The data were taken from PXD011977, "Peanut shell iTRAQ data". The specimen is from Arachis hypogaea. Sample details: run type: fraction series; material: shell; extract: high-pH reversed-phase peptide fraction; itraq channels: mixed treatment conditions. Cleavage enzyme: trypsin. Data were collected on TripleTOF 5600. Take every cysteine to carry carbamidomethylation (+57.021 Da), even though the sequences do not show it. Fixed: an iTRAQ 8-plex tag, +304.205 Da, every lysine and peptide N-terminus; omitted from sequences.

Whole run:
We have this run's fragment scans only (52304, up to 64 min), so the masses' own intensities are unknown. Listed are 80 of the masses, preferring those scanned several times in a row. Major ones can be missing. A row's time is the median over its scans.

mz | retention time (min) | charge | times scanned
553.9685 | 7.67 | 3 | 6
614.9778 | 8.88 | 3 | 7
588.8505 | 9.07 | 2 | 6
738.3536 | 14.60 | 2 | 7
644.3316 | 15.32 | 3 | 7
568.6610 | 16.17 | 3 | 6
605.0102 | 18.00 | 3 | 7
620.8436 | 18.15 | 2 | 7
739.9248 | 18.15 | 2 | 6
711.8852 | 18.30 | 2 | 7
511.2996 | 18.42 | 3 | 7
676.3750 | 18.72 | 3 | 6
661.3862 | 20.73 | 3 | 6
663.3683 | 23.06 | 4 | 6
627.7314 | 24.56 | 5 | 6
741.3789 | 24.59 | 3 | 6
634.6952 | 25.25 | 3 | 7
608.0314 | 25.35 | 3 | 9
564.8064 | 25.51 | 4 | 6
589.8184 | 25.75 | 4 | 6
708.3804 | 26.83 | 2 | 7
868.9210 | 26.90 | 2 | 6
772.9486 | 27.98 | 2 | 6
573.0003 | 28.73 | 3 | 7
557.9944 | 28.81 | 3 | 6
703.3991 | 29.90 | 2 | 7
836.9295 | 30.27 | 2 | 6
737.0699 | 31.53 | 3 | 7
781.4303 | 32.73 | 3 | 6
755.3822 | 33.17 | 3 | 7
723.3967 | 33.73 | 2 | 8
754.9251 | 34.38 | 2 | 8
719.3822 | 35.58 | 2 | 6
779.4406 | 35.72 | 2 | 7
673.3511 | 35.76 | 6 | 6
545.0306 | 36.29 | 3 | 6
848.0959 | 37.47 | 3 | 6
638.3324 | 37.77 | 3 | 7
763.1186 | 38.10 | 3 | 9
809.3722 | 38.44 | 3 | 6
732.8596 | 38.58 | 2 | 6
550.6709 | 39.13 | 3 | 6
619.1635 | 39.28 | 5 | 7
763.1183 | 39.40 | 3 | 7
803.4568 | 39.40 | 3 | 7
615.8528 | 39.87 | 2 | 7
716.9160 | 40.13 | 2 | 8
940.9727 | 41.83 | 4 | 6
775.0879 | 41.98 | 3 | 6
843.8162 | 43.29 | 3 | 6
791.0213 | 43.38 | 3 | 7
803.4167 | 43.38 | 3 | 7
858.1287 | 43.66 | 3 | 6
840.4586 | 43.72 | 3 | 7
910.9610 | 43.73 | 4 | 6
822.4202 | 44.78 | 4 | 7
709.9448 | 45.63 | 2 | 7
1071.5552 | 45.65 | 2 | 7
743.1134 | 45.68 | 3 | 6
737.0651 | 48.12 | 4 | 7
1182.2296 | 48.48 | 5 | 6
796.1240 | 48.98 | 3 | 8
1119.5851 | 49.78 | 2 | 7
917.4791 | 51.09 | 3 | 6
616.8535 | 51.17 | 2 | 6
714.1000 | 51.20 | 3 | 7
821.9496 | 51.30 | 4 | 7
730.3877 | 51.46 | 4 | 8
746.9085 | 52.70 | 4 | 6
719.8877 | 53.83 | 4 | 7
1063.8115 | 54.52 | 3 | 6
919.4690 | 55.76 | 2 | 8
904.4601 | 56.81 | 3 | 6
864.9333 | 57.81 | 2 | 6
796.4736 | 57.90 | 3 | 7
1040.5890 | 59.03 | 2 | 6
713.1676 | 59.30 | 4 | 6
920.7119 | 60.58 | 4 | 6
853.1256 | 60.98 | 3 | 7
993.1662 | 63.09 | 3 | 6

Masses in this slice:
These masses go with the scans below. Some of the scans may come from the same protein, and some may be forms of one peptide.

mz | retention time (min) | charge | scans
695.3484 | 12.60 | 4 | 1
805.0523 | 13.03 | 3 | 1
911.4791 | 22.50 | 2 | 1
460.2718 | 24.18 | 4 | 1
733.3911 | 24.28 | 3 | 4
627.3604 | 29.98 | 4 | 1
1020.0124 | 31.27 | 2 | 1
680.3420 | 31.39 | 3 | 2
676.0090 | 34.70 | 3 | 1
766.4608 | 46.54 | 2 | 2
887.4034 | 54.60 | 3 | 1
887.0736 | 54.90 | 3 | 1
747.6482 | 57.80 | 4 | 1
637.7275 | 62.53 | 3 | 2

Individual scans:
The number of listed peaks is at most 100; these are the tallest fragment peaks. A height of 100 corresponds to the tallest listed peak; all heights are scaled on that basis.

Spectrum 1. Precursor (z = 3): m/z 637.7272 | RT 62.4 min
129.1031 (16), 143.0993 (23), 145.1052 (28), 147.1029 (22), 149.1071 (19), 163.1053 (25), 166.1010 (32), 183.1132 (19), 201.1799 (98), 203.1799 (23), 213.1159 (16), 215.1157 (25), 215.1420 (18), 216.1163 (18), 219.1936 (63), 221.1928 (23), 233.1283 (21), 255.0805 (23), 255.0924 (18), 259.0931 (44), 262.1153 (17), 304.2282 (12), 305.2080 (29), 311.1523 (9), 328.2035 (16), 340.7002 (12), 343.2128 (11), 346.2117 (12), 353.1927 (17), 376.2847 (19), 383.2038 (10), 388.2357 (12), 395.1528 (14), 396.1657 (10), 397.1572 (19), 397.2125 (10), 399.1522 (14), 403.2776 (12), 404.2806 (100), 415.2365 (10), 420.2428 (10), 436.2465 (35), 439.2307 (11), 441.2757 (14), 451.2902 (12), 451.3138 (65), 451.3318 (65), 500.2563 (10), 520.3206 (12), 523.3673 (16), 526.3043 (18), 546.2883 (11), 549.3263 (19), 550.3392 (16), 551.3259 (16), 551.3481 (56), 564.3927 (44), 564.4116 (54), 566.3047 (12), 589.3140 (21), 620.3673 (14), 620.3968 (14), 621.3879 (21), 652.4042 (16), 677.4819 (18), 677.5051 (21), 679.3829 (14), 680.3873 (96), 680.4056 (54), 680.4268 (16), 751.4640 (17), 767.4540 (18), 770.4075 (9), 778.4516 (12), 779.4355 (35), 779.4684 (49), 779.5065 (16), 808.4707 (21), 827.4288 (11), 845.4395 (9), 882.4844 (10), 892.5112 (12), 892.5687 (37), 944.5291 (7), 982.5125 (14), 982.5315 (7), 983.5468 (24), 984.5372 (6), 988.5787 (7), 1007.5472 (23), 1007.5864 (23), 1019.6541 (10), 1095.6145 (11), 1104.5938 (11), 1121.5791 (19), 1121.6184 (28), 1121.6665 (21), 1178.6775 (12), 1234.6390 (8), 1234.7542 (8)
Assignments: 451.3138 -> y1 +K, 564.4116 -> y2 +L, 677.4819 -> y3 +L, 1019.6541 -> y6 +DNL, 404.2806 -> b1 +V, 551.3481 -> b2 +F, 680.3873 -> b3 +E, 779.4684 -> b4 +V, 1007.5864 -> b6 +LD, 1121.6184 -> b7 +N, 1104.5938 -> b7-NH3, 376.2847 -> a1, 652.4042 -> a3, 751.4640 -> a4
Proposed peptide: VFEVLDNLLLK - 99%
From: KOW domain-containing protein (Ahy_A09g041987, A0A445BEE6)

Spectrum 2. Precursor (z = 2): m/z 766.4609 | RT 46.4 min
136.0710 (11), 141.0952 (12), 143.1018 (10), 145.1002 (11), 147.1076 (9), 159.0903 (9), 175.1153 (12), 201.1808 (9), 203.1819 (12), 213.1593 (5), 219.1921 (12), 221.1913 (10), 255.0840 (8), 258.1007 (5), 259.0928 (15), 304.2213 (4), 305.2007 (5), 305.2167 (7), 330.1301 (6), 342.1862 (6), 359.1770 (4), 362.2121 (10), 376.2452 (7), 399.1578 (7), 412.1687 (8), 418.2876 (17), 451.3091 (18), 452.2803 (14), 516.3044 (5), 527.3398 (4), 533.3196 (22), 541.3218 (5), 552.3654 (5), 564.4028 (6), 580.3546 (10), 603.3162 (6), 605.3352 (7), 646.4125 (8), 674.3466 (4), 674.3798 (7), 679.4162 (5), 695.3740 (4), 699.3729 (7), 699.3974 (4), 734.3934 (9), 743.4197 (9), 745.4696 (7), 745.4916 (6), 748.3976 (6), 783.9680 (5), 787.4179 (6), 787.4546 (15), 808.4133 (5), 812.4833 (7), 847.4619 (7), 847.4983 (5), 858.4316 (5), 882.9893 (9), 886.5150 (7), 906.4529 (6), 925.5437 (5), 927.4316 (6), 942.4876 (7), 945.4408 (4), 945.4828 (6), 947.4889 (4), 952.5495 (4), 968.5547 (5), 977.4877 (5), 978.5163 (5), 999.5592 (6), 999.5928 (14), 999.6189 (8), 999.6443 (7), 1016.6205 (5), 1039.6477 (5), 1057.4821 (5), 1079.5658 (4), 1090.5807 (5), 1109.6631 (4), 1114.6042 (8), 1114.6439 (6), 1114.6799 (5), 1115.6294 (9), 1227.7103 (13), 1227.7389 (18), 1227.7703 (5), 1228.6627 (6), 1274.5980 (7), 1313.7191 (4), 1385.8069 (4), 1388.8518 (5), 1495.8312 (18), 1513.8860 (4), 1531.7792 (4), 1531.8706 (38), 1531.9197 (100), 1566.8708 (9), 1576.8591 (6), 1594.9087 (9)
Assignments: 516.3044 -> y4, 787.4546 -> y7 +IAS, 886.5150 -> y8 +V, 999.5928 -> y9 +L, 1114.6439 -> y10 +D, 533.3196 -> b2 +ID, 646.4125 -> b3 +L, 745.4696 -> b4 +V, 1016.6205 -> b7 +IAS, 1531.9197 -> p
Proposed peptide: IDLVIASPLMR - 90%
From: Phosphoglycerate mutase-like protein (Ahy_A03g011783, A0A445DRQ5)

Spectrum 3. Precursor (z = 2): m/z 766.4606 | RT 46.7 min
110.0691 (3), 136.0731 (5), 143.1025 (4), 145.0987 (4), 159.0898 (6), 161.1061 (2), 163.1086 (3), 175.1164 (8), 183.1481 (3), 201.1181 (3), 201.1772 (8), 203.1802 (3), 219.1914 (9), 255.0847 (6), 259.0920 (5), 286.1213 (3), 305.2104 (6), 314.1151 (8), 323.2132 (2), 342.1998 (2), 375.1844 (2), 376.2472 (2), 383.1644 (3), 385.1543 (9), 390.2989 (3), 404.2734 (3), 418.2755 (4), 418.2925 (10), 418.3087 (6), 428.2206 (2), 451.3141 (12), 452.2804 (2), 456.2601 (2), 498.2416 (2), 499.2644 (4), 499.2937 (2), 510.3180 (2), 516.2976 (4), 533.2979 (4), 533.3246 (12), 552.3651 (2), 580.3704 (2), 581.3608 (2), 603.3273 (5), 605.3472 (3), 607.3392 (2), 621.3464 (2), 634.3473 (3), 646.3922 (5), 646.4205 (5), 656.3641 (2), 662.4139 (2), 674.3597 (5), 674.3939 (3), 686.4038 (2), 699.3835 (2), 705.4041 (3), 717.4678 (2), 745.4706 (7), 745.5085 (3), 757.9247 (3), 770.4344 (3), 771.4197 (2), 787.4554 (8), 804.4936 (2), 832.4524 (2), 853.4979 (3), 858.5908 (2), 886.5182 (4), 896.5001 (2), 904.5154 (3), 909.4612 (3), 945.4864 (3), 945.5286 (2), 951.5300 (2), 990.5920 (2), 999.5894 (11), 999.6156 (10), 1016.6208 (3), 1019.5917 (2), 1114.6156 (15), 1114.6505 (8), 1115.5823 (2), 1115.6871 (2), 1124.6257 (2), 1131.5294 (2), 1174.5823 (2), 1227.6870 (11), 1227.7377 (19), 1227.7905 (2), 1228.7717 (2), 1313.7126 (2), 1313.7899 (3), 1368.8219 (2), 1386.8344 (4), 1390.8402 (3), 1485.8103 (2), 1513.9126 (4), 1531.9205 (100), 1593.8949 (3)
The same precursor as scan 2 and at about the same time. Shared peaks include that scan's b2, b3, b4, b7, y4, y7, y8 and y9.
Assignments: 175.1164 -> y1 +R, 516.2976 -> y4 +PLM, 603.3273 -> y5 +S, 674.3597 -> y6 +A, 787.4554 -> y7 +I, 886.5182 -> y8 +V, 999.5894 -> y9 +L, 1114.6156 -> y10 +D, 418.2925 -> b1 +I, 533.3246 -> b2 +D, 646.4205 -> b3 +L, 745.4706 -> b4 +V, 1016.6208 -> b7 +IAS, 499.2644 -> y4-NH3, 656.3641 -> y6-H2O, 770.4344 -> y7-NH3, 390.2989 -> a1, 305.2104 -> tag ion
Proposed peptide: IDLVIASPLMR - 99%
From: Phosphoglycerate mutase-like protein (Ahy_A03g011783, A0A445DRQ5)

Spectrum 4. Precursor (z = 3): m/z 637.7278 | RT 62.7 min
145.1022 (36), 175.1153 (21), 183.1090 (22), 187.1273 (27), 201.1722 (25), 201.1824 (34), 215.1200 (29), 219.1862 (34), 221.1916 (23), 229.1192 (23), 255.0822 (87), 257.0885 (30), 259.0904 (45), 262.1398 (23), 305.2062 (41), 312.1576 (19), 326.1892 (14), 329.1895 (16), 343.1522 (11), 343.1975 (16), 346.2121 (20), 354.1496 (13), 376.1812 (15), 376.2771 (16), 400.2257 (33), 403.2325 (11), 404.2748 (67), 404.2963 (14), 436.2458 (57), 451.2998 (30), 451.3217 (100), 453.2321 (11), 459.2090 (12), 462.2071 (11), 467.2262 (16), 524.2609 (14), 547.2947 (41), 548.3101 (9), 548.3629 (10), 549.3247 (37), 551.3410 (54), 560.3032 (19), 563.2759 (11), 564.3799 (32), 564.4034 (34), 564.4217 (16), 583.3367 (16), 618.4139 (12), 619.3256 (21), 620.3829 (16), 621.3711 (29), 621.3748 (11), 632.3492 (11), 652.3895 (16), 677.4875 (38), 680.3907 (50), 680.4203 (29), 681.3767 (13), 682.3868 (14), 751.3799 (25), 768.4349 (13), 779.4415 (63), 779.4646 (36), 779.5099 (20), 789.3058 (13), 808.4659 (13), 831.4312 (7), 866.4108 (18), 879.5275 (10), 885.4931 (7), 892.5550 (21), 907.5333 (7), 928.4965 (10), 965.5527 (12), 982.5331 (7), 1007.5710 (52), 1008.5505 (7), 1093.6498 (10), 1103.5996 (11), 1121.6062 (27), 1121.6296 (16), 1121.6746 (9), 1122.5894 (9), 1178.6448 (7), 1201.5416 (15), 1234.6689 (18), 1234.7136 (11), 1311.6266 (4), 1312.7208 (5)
The same precursor as scan 1 and at about the same time. Recurring here: scan 1's b2, b3, b4, b6, b7, y1, y2 and y3.
Assignments: 451.3217 -> y1 +K, 564.4034 -> y2 +L, 677.4875 -> y3 +L, 404.2748 -> b1 +V, 551.3410 -> b2 +F, 680.3907 -> b3 +E, 779.4646 -> b4 +V, 892.5550 -> b5 +L, 1007.5710 -> b6 +D, 1121.6062 -> b7 +N, 1234.7136 -> b8 +L, 1103.5996 -> b7-H2O, 652.3895 -> a3
Proposed peptide: VFEVLDNLLLK - 99%
From: KOW domain-containing protein (Ahy_A09g041987, A0A445BEE6)

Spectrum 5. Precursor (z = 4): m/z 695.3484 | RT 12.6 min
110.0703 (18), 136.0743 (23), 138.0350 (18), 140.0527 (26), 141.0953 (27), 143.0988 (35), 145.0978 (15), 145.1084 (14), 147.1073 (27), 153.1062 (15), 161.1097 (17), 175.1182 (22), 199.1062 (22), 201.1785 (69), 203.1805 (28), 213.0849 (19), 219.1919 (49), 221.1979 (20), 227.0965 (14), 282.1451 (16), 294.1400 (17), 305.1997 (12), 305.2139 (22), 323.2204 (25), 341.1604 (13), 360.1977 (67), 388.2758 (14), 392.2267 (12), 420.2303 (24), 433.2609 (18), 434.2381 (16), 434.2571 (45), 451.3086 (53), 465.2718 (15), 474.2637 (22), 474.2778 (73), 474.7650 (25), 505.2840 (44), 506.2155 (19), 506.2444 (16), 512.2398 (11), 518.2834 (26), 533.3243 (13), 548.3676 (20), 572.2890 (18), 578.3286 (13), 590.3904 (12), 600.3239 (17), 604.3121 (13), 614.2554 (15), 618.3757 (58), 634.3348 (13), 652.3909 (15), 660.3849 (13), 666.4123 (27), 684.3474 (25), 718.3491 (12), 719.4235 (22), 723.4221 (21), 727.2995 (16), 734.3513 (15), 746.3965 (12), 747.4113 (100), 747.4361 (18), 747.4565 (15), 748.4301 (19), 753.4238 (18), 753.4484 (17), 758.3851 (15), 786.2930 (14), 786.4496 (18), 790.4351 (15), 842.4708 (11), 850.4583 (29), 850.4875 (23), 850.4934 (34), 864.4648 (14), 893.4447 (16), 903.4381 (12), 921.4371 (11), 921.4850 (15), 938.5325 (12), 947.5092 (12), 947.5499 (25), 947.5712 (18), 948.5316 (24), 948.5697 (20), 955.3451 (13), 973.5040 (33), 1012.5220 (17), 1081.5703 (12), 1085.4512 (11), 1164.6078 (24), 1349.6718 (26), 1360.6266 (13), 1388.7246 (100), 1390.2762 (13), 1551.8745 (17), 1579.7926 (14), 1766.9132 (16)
Assignments: 666.4123 -> y3 +SQK, 753.4484 -> y4 +S, 850.4934 -> y5 +P, 947.5499 -> y6 +P, 474.2778 -> y6(2+), 903.4381 -> y15(2+), 434.2571 -> b1 +E, 505.2840 -> b2 +A, 618.3757 -> b3 +L, 747.4113 -> b4 +E, 973.5040 -> b6 +PE, 1360.6266 -> b10, 465.2718 -> y6-H2O(2+), 590.3904 -> a3, 719.4235 -> a4, 282.1451 -> internal-PPS, 305.2139 -> tag ion
Proposed peptide: EALEPENSGEGDGELPPSSQK - 99%
From: Methionine aminopeptidase 2 (Ahy_A04g021584, A0A445DKW0)

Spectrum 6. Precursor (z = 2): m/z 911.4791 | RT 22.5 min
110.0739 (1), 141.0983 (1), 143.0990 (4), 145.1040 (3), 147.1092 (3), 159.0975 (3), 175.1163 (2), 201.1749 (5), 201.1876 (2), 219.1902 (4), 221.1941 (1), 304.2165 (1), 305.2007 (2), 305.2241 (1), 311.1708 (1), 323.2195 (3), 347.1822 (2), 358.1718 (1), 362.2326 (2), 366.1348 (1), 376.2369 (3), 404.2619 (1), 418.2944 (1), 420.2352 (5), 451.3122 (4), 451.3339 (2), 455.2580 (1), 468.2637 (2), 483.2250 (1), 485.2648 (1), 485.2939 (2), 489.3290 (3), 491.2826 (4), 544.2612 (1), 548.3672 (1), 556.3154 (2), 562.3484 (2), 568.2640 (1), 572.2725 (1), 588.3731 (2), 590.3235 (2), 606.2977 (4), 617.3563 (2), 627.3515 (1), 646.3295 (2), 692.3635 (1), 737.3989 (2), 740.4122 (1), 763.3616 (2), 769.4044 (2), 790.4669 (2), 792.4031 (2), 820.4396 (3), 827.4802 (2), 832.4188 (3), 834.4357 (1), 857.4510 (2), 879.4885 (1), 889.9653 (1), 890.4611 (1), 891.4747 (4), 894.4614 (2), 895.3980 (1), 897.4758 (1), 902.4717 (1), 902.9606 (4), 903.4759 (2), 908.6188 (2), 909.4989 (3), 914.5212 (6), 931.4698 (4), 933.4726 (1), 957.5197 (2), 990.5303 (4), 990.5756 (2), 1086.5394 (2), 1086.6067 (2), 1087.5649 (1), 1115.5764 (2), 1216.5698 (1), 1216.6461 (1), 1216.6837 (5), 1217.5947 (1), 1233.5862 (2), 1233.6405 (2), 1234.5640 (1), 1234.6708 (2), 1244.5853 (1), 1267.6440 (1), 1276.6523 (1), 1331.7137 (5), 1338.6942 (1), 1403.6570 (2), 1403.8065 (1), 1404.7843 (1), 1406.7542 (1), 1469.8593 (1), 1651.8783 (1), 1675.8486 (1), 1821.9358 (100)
Assignments: 175.1163 -> y1 +R, 646.3295 -> y5, 832.4188 -> y6 +W, 931.4698 -> y7 +V, 1115.5764 -> y9 +LA, 1216.6461 -> y10 +T, 362.2326 -> b1 +G, 491.2826 -> b2 +E, 606.2977 -> b3 +D, 820.4396 -> b5 +TL, 891.4747 -> b6 +A, 990.5303 -> b7 +V, 902.4717 -> p-H2O(2+), 902.9606 -> p-NH3(2+), 1821.9358 -> p
Proposed peptide: GEDTLAVWTQQNR - 90%
From: Amine oxidase (Ahy_A01g000871, A0A445ELD2)

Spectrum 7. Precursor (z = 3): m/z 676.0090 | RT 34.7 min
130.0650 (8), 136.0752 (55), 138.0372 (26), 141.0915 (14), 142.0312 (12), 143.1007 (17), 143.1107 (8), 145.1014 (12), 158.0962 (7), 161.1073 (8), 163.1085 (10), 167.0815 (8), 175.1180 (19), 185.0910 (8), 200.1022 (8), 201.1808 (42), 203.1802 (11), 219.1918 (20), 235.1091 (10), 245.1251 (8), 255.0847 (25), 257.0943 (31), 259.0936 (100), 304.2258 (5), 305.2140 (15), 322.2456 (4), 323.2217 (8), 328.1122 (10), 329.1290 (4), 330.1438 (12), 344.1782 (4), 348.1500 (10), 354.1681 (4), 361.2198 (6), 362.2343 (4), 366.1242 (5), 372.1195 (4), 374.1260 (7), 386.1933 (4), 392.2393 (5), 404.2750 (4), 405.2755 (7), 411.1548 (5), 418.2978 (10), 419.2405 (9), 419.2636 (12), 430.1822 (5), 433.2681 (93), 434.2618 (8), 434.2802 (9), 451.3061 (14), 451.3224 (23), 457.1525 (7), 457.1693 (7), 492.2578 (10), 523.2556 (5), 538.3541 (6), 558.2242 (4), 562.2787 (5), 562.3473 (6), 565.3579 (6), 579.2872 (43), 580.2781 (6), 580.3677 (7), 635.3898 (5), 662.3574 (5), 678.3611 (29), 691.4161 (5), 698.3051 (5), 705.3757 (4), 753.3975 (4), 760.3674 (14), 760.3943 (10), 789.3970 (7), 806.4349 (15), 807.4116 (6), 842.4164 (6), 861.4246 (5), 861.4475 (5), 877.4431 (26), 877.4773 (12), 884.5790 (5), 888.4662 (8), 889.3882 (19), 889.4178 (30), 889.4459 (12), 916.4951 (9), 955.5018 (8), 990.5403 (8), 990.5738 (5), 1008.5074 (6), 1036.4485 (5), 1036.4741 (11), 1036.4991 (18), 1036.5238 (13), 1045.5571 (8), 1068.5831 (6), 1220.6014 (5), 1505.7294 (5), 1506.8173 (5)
Assignments: 175.1180 -> y1 +R, 361.2198 -> y3 +VS, 492.2578 -> y4 +M, 579.2872 -> y5 +S, 678.3611 -> y6 +V, 806.4349 -> y7 +Q, 877.4431 -> y8 +A, 990.5403 -> y9 +L, 433.2681 -> b1 +Q, 760.3674 -> b4 +PDD, 889.4178 -> b5 +E, 1036.4991 -> b6 +F, 1220.6014 -> b8 +LA, 245.1251 -> y2-NH3, 789.3970 -> y7-NH3, 405.2755 -> a1, 861.4246 -> a5, 328.1122 -> internal-PDD, 457.1525 -> internal-PDDE, 305.2140 -> tag ion
Proposed peptide: QPDDEFLAQVSMVSR - 99%
From: non-specific serine/threonine protein kinase (Ahy_B06g080774, A0A444YIX7)

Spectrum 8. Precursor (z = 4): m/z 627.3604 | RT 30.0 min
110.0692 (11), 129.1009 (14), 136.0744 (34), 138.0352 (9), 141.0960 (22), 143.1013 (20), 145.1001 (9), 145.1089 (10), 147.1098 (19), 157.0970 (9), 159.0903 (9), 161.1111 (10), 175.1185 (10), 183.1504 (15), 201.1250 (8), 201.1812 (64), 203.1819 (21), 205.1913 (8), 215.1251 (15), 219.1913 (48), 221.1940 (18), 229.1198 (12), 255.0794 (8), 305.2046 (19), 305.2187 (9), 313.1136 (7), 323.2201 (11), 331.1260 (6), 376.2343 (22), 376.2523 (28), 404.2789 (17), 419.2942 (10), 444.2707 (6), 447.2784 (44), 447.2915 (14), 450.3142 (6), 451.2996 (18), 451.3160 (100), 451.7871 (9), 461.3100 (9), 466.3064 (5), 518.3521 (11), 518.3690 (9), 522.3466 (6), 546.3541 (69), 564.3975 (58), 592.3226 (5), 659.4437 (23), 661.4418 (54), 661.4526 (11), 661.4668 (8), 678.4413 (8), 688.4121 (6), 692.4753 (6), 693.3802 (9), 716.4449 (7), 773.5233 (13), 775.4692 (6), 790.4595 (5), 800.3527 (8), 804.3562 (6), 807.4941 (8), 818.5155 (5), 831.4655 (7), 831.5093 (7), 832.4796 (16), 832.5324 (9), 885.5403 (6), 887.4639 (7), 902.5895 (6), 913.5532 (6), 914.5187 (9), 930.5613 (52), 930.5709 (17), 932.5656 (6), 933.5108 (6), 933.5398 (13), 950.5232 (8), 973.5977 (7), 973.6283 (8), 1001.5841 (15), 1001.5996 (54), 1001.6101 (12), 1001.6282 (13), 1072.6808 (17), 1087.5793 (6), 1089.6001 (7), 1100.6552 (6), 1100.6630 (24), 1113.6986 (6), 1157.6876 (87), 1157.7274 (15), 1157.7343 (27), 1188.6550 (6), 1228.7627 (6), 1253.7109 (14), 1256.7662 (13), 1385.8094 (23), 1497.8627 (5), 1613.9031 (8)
Assignments: 451.3160 -> y1 +K, 564.3975 -> y2 +I, 447.2784 -> y6(2+), 461.3100 -> b1 +R, 930.5709 -> b5, 1001.5996 -> b6 +A, 1100.6630 -> b7 +V, 1157.6876 -> b8 +G, 1256.7662 -> b9 +V, 1385.8094 -> b10 +E, 1613.9031 -> b12 +LD, 913.5532 -> b5-NH3, 1228.7627 -> a9
Proposed peptide: RLNLEAVGVELDSNGAIK - 99%
From: Glutathione reductase (Ahy_A05g021745, A0A445CYF4)

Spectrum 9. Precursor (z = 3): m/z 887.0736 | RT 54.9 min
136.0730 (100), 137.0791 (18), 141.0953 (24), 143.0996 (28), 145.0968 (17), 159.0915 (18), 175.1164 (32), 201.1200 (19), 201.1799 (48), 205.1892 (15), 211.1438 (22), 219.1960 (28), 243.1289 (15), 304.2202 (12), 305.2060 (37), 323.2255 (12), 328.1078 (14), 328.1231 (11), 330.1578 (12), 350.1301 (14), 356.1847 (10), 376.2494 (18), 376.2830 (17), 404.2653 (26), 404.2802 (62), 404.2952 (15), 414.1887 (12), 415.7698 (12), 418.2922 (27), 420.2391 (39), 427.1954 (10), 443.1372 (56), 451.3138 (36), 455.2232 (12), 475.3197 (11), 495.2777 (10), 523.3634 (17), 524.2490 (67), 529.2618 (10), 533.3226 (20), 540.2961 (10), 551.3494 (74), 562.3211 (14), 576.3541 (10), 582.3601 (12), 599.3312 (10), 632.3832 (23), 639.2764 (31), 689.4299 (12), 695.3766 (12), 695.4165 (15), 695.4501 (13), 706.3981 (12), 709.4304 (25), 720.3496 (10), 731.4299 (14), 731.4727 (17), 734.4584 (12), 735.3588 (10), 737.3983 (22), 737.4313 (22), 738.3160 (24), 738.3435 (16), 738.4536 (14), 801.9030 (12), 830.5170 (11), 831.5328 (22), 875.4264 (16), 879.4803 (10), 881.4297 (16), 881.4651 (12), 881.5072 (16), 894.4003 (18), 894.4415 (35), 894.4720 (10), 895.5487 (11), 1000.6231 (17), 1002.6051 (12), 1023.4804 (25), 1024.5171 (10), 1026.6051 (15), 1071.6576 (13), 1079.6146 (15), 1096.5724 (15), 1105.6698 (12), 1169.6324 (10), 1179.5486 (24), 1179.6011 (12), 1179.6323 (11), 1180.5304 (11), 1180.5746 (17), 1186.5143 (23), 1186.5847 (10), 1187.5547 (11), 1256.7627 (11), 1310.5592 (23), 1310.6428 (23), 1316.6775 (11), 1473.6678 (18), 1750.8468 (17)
Assignments: 175.1164 -> y1 +R, 524.2490 -> y4 +SFD, 639.2764 -> y5 +D, 738.3435 -> y6 +V, 894.4415 -> y8 +GV, 1023.4804 -> y9 +E, 1186.5143 -> y10 +Y, 404.2802 -> b1 +V, 551.3494 -> b2 +F, 737.4313 -> b3 +W, 1179.5486 -> b7, 1473.6678 -> b9 +MY, 376.2830 -> a1, 523.3634 -> a2, 709.4304 -> a3, 136.0730 -> Y immonium, 159.0915 -> W immonium
Proposed peptide: VFWPDDDMYYEGVVDSFDR - 99%
From: Tudor domain-containing protein (Ahy_A06g030547, A0A445CWL1)

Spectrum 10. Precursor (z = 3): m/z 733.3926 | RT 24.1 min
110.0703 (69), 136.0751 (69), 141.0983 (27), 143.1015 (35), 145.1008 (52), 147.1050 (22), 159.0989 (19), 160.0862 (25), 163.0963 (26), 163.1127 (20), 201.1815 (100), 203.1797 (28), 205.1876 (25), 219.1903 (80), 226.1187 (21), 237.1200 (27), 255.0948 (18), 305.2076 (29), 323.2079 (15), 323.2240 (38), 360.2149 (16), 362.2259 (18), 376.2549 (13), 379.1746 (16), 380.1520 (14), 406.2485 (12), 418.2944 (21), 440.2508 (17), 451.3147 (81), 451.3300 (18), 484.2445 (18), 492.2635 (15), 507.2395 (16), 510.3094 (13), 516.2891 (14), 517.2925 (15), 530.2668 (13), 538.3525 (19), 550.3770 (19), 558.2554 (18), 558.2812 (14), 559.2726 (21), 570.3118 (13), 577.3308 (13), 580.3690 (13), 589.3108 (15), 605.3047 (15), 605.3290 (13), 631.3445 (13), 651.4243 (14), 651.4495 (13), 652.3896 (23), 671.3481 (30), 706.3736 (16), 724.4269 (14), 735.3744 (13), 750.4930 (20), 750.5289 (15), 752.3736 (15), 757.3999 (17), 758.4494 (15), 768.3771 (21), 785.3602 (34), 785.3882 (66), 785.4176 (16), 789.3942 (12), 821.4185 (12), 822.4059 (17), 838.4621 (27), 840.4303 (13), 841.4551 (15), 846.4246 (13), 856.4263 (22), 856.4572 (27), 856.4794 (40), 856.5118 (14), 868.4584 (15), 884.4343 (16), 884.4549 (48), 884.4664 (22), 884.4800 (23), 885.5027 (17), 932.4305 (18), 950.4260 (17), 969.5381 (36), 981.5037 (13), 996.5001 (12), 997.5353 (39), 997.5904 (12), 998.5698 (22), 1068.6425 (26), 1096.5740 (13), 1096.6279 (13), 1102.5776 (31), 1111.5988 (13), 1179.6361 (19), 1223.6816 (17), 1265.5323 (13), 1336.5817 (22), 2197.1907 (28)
Assignments: nothing assigned
Proposed peptide: no reliable match

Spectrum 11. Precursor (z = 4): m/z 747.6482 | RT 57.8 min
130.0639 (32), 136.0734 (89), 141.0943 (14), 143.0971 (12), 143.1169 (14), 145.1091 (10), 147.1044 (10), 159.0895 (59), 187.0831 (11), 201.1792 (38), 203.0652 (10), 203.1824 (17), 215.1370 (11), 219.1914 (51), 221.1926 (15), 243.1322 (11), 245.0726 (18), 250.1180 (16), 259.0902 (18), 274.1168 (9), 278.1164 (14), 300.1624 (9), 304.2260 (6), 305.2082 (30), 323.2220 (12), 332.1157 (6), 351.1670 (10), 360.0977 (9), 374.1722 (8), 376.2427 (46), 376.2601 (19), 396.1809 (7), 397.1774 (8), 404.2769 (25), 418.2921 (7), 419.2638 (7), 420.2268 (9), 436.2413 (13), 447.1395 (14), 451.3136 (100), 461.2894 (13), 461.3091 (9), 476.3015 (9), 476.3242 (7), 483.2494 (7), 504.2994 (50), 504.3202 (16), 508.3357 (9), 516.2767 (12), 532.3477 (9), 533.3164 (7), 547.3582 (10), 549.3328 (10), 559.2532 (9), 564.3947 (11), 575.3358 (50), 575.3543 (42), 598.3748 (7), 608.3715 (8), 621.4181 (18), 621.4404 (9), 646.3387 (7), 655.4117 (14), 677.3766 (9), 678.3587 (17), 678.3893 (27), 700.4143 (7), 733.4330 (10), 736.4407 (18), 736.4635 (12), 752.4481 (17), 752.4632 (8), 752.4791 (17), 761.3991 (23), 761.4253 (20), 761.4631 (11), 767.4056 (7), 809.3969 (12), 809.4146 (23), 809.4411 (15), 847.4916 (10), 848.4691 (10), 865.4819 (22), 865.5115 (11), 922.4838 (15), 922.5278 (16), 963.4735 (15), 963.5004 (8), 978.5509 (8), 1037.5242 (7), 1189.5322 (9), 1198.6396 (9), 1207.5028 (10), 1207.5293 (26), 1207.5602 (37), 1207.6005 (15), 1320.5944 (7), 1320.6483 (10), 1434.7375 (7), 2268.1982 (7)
Assignments: 451.3136 -> y1 +K, 564.3947 -> y2 +L, 621.4181 -> y3 +G, 736.4407 -> y4 +D, 865.4819 -> y5 +E, 978.5509 -> y6 +L, 376.2427 -> b1 +A, 504.2994 -> b2 +Q, 575.3543 -> b3 +A, 761.4253 -> b4 +W, 848.4691 -> b5 +S, 963.4735 -> b6 +D, 1207.5602 -> b8 +ED, 1320.6483 -> b9 +L, 847.4916 -> y5-H2O, 1189.5322 -> b8-H2O, 476.3015 -> a2, 547.3582 -> a3, 360.0977 -> internal-DED, 136.0734 -> Y immonium, 159.0895 -> W immonium, 305.2082 -> tag ion
Proposed peptide: AQAWSDEDLLEGLNYLEDGLK - 90%
From: V-type proton ATPase subunit H (Ahy_B05g079468, A0A444Z9X8)

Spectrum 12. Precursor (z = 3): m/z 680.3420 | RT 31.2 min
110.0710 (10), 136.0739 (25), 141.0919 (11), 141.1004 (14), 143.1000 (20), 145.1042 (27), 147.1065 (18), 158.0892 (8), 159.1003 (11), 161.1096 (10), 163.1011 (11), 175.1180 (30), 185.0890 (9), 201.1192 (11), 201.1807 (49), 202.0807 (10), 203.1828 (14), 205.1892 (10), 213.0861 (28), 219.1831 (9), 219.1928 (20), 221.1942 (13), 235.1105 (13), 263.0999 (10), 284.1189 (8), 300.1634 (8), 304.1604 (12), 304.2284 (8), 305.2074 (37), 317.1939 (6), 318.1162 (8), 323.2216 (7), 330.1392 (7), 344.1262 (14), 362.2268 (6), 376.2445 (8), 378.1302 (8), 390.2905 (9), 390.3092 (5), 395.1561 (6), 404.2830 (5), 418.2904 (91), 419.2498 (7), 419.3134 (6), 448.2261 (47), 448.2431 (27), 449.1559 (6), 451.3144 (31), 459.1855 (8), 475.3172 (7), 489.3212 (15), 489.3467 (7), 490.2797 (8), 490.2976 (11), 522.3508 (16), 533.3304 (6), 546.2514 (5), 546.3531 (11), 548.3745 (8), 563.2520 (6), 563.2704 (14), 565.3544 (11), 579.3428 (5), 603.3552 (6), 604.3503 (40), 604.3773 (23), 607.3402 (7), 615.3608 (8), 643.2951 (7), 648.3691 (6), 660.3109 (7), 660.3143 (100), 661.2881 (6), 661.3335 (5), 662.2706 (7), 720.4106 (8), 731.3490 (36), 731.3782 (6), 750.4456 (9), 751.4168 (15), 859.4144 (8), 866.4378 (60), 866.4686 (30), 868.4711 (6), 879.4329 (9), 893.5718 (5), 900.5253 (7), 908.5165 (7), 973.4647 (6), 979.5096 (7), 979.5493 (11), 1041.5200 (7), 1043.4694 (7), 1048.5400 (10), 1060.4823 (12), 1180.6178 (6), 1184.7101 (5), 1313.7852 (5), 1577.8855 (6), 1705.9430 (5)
Assignments: 175.1180 -> y1 +R, 317.1939 -> y3 +AA, 159.1003 -> y3(2+), 448.2261 -> y4 +M, 563.2520 -> y5 +D, 660.3143 -> y6 +P, 731.3490 -> y7 +A, 859.4144 -> y8 +Q, 973.4647 -> y9 +N, 1060.4823 -> y10 +S, 418.2904 -> b1 +I, 604.3503 -> b3 +AD, 751.4168 -> b4 +F, 866.4686 -> b5 +D, 979.5493 -> b6 +L, 1180.6178 -> b8 +SN, 300.1634 -> y3-NH3, 643.2951 -> y6-NH3, 1043.4694 -> y10-NH3, 390.3092 -> a1, 330.1392 -> internal-SNQ, 344.1262 -> internal-PDM, 378.1302 -> internal-DFD
Proposed peptide: IADFDLSNQAPDMAAR - 99%
From: non-specific serine/threonine protein kinase (Ahy_B06g080774, A0A444YIX7)

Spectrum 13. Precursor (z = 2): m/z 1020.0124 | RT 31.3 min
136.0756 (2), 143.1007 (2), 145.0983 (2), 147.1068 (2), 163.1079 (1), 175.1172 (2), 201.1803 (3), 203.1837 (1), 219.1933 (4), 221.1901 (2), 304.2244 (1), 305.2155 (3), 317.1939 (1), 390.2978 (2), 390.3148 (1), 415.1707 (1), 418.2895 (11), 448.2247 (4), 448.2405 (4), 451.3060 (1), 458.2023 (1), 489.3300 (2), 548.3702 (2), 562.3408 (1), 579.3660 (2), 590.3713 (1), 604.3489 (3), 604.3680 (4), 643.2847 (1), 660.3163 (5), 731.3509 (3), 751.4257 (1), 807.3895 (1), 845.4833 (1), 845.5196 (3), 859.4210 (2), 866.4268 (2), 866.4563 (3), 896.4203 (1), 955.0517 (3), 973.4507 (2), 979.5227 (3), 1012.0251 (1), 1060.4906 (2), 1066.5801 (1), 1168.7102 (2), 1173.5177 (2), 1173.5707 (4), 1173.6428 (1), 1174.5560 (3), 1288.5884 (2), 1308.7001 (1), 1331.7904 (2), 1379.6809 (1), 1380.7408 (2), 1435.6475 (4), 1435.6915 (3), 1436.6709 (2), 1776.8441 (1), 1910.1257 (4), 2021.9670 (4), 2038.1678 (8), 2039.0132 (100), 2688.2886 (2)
The same neutral mass as scan 12, in a different charge state and at about the same time. Recurring here: scan 12's b5, y1, y3, y6, y7, y8, y9 and y10.
Assignments: 175.1172 -> y1 +R, 317.1939 -> y3 +AA, 448.2405 -> y4 +M, 660.3163 -> y6 +PD, 731.3509 -> y7 +A, 859.4210 -> y8 +Q, 973.4507 -> y9 +N, 1060.4906 -> y10 +S, 1173.5707 -> y11 +L, 1288.5884 -> y12 +D, 1435.6475 -> y13 +F, 418.2895 -> b1 +I, 489.3300 -> b2 +A, 604.3680 -> b3 +D, 751.4257 -> b4 +F, 866.4563 -> b5 +D, 979.5227 -> b6 +L, 1066.5801 -> b7 +S, 643.2847 -> y6-NH3, 1776.8441 -> b14-NH3, 390.2978 -> a1, 2039.0132 -> p, 305.2155 -> tag ion
Proposed peptide: IADFDLSNQAPDMAAR - 99%
From: non-specific serine/threonine protein kinase (Ahy_B06g080774, A0A444YIX7)

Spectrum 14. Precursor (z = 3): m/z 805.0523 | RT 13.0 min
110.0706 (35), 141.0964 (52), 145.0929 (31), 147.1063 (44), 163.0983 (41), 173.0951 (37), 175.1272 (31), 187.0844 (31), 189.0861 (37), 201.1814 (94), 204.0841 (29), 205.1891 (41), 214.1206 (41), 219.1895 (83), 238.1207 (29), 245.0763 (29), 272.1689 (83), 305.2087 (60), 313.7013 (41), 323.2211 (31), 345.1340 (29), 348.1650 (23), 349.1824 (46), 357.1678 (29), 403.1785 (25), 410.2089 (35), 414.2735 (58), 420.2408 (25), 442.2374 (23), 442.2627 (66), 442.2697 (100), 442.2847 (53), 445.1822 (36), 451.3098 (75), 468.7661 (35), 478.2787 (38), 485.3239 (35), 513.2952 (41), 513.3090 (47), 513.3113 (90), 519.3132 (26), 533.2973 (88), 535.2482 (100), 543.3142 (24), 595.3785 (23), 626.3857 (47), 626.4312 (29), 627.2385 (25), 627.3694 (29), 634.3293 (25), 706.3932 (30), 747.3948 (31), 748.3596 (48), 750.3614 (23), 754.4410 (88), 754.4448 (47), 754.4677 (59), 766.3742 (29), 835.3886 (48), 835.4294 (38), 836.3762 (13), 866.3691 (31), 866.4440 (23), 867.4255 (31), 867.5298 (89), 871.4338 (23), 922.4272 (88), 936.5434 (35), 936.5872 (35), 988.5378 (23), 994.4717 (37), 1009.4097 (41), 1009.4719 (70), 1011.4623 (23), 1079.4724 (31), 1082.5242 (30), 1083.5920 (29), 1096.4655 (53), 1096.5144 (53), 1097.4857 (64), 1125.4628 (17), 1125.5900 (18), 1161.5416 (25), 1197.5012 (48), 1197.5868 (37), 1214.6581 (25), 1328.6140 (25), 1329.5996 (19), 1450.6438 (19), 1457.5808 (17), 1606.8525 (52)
Assignments: 349.1824 -> y3 +SSR, 535.2482 -> y5 +GE, 836.3762 -> y8 +SN[+0.9840]V, 1097.4857 -> y11 +SSS, 442.2697 -> b1 +H, 513.3090 -> b2 +A, 626.3857 -> b3 +L, 313.7013 -> b3(2+), 754.4448 -> b4 +Q, 867.5298 -> b5 +I, 1083.5920 -> b7 +SE, 1214.6581 -> b8 +M, 1079.4724 -> y11-H2O, 936.5434 -> b6-H2O, 533.2973 -> b7-H2O(2+), 414.2735 -> a1, 442.2627 -> internal-LQIS, 110.0706 -> H immonium
Proposed peptide: HALQISEMTSSSSN[+0.9840]VGESSR at M+1 - 35%
From: Protein kinase domain-containing protein (Ahy_A01g003053, A0A445ESK7), if the peptide is right

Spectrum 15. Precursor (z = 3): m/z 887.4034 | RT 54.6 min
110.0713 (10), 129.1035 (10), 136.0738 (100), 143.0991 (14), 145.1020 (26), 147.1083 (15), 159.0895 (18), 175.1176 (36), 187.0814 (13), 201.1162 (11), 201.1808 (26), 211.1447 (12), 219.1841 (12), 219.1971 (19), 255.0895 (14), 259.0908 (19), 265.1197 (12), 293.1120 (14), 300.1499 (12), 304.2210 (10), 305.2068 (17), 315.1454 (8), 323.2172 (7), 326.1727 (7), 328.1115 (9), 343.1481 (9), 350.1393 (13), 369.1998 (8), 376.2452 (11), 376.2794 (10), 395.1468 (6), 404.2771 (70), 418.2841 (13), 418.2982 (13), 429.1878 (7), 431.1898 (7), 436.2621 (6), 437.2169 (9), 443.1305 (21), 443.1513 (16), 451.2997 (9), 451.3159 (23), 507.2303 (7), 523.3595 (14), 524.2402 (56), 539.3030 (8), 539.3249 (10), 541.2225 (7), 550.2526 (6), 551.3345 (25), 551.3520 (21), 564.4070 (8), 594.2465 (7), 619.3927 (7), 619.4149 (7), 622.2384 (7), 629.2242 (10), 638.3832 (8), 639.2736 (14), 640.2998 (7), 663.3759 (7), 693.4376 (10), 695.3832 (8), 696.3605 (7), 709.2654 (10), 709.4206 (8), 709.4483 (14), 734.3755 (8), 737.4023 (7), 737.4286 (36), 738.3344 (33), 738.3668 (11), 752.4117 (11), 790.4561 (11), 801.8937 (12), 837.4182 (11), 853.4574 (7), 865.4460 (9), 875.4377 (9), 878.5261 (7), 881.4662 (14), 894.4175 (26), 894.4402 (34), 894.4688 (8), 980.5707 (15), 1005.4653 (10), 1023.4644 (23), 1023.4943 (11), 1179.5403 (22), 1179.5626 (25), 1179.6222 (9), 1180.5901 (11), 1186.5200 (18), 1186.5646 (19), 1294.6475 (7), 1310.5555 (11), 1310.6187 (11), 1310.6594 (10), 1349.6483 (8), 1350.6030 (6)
Assignments: 175.1176 -> y1 +R, 437.2169 -> y3 +FD, 524.2402 -> y4 +S, 639.2736 -> y5 +D, 738.3344 -> y6 +V, 837.4182 -> y7 +V, 894.4402 -> y8 +G, 1023.4644 -> y9 +E, 1186.5200 -> y10 +Y, 404.2771 -> b1 +V, 551.3520 -> b2 +F, 737.4286 -> b3 +W, 1179.5626 -> b7, 1310.6187 -> b8 +M, 622.2384 -> y5-NH3, 1005.4653 -> y9-H2O, 376.2794 -> a1, 523.3595 -> a2, 709.4206 -> a3, 328.1115 -> internal-PDD, 136.0738 -> Y immonium, 159.0895 -> W immonium
Proposed peptide: VFWPDDDMYYEGVVDSFDR at M+1 - 99%
From: Tudor domain-containing protein (Ahy_A06g030547, A0A445CWL1)

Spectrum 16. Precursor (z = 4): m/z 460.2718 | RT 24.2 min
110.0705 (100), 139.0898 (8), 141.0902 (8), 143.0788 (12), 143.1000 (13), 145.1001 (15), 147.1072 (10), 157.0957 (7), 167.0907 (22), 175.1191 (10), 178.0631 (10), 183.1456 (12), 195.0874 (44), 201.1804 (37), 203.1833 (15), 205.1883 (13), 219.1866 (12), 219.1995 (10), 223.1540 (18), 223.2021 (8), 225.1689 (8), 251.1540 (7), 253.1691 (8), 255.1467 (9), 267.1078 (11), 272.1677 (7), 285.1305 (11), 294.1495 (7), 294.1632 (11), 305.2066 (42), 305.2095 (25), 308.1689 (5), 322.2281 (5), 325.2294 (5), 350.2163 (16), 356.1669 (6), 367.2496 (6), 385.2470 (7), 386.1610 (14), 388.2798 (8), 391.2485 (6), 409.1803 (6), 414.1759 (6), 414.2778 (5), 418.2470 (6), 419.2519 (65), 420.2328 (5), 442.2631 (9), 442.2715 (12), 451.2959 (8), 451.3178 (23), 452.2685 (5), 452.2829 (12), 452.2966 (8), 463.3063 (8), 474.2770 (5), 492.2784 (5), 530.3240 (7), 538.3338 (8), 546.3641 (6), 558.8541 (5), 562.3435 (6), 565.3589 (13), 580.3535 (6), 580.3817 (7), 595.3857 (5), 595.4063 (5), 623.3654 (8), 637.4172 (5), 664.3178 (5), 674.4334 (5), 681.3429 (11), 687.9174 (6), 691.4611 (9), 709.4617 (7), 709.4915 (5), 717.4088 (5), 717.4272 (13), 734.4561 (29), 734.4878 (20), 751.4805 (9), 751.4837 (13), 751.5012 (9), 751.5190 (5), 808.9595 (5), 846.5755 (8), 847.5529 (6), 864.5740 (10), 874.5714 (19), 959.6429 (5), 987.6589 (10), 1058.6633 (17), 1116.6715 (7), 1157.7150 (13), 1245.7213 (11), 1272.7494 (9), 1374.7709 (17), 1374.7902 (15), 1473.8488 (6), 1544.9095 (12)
Assignments: 175.1191 -> y1 +R, 272.1677 -> y2 +P, 751.5012 -> y6, 864.5740 -> y7 +I, 1058.6633 -> y9 +GH, 1157.7150 -> y10 +V, 1272.7494 -> y11 +D, 419.2519 -> b1 +N, 681.3429 -> b3 +FD, 255.1467 -> y2-NH3, 637.4172 -> y5-NH3, 734.4561 -> y6-NH3, 847.5529 -> y7-NH3, 664.3178 -> b3-NH3, 538.3338 -> a2, 308.1689 -> internal-GHI, 409.1803 -> internal-DVGH, 110.0705 -> H immonium, 305.2095 -> tag ion
Proposed peptide: NFDVGHIPLRLPR - 99%
From: Methionine aminopeptidase 2 (Ahy_A04g021584, A0A445DKW0)

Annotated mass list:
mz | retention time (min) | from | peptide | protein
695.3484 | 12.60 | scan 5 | EALEPENSGEGDGELPPSSQK | Methionine aminopeptidase 2 (A0A445DKW0)
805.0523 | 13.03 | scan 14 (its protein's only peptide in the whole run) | HALQISEMTSSSSN[+0.9840]VGESSR at M+1 (only a guess) | Protein kinase domain-containing protein (A0A445ESK7), if the peptide is right (rests on one peptide)
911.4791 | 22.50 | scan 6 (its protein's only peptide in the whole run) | GEDTLAVWTQQNR | Amine oxidase (A0A445ELD2) (rests on one peptide)
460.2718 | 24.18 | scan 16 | NFDVGHIPLRLPR | Methionine aminopeptidase 2 (A0A445DKW0)
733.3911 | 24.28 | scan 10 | unlabelled | -
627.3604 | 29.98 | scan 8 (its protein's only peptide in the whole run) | RLNLEAVGVELDSNGAIK | Glutathione reductase (A0A445CYF4) (rests on one peptide)
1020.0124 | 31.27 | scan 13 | IADFDLSNQAPDMAAR | non-specific serine/threonine protein kinase (A0A444YIX7)
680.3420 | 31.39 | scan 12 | IADFDLSNQAPDMAAR | non-specific serine/threonine protein kinase (A0A444YIX7)
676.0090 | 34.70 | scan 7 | QPDDEFLAQVSMVSR | non-specific serine/threonine protein kinase (A0A444YIX7)
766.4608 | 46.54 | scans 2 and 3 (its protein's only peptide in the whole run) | IDLVIASPLMR | Phosphoglycerate mutase-like protein (A0A445DRQ5) (rests on one peptide)
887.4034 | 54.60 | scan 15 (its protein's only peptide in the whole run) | VFWPDDDMYYEGVVDSFDR at M+1 | Tudor domain-containing protein (A0A445CWL1) (rests on one peptide)
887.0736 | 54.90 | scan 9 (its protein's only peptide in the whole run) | VFWPDDDMYYEGVVDSFDR | Tudor domain-containing protein (A0A445CWL1) (rests on one peptide)
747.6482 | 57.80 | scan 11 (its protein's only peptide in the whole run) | AQAWSDEDLLEGLNYLEDGLK | V-type proton ATPase subunit H (A0A444Z9X8) (rests on one peptide)
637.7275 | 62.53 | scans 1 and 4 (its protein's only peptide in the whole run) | VFEVLDNLLLK | KOW domain-containing protein (A0A445BEE6) (rests on one peptide)

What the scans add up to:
- Scans 5 and 16: 2 peptides of Methionine aminopeptidase 2 (Ahy_A04g021584, A0A445DKW0). These scans cover residues 16-36 and 332-344 of its 424 residues.
- Scans 7, 12 and 13: 2 peptides of non-specific serine/threonine protein kinase (Ahy_B06g080774, A0A444YIX7). These scans cover residues 197-211 and 308-323 of its 454 residues.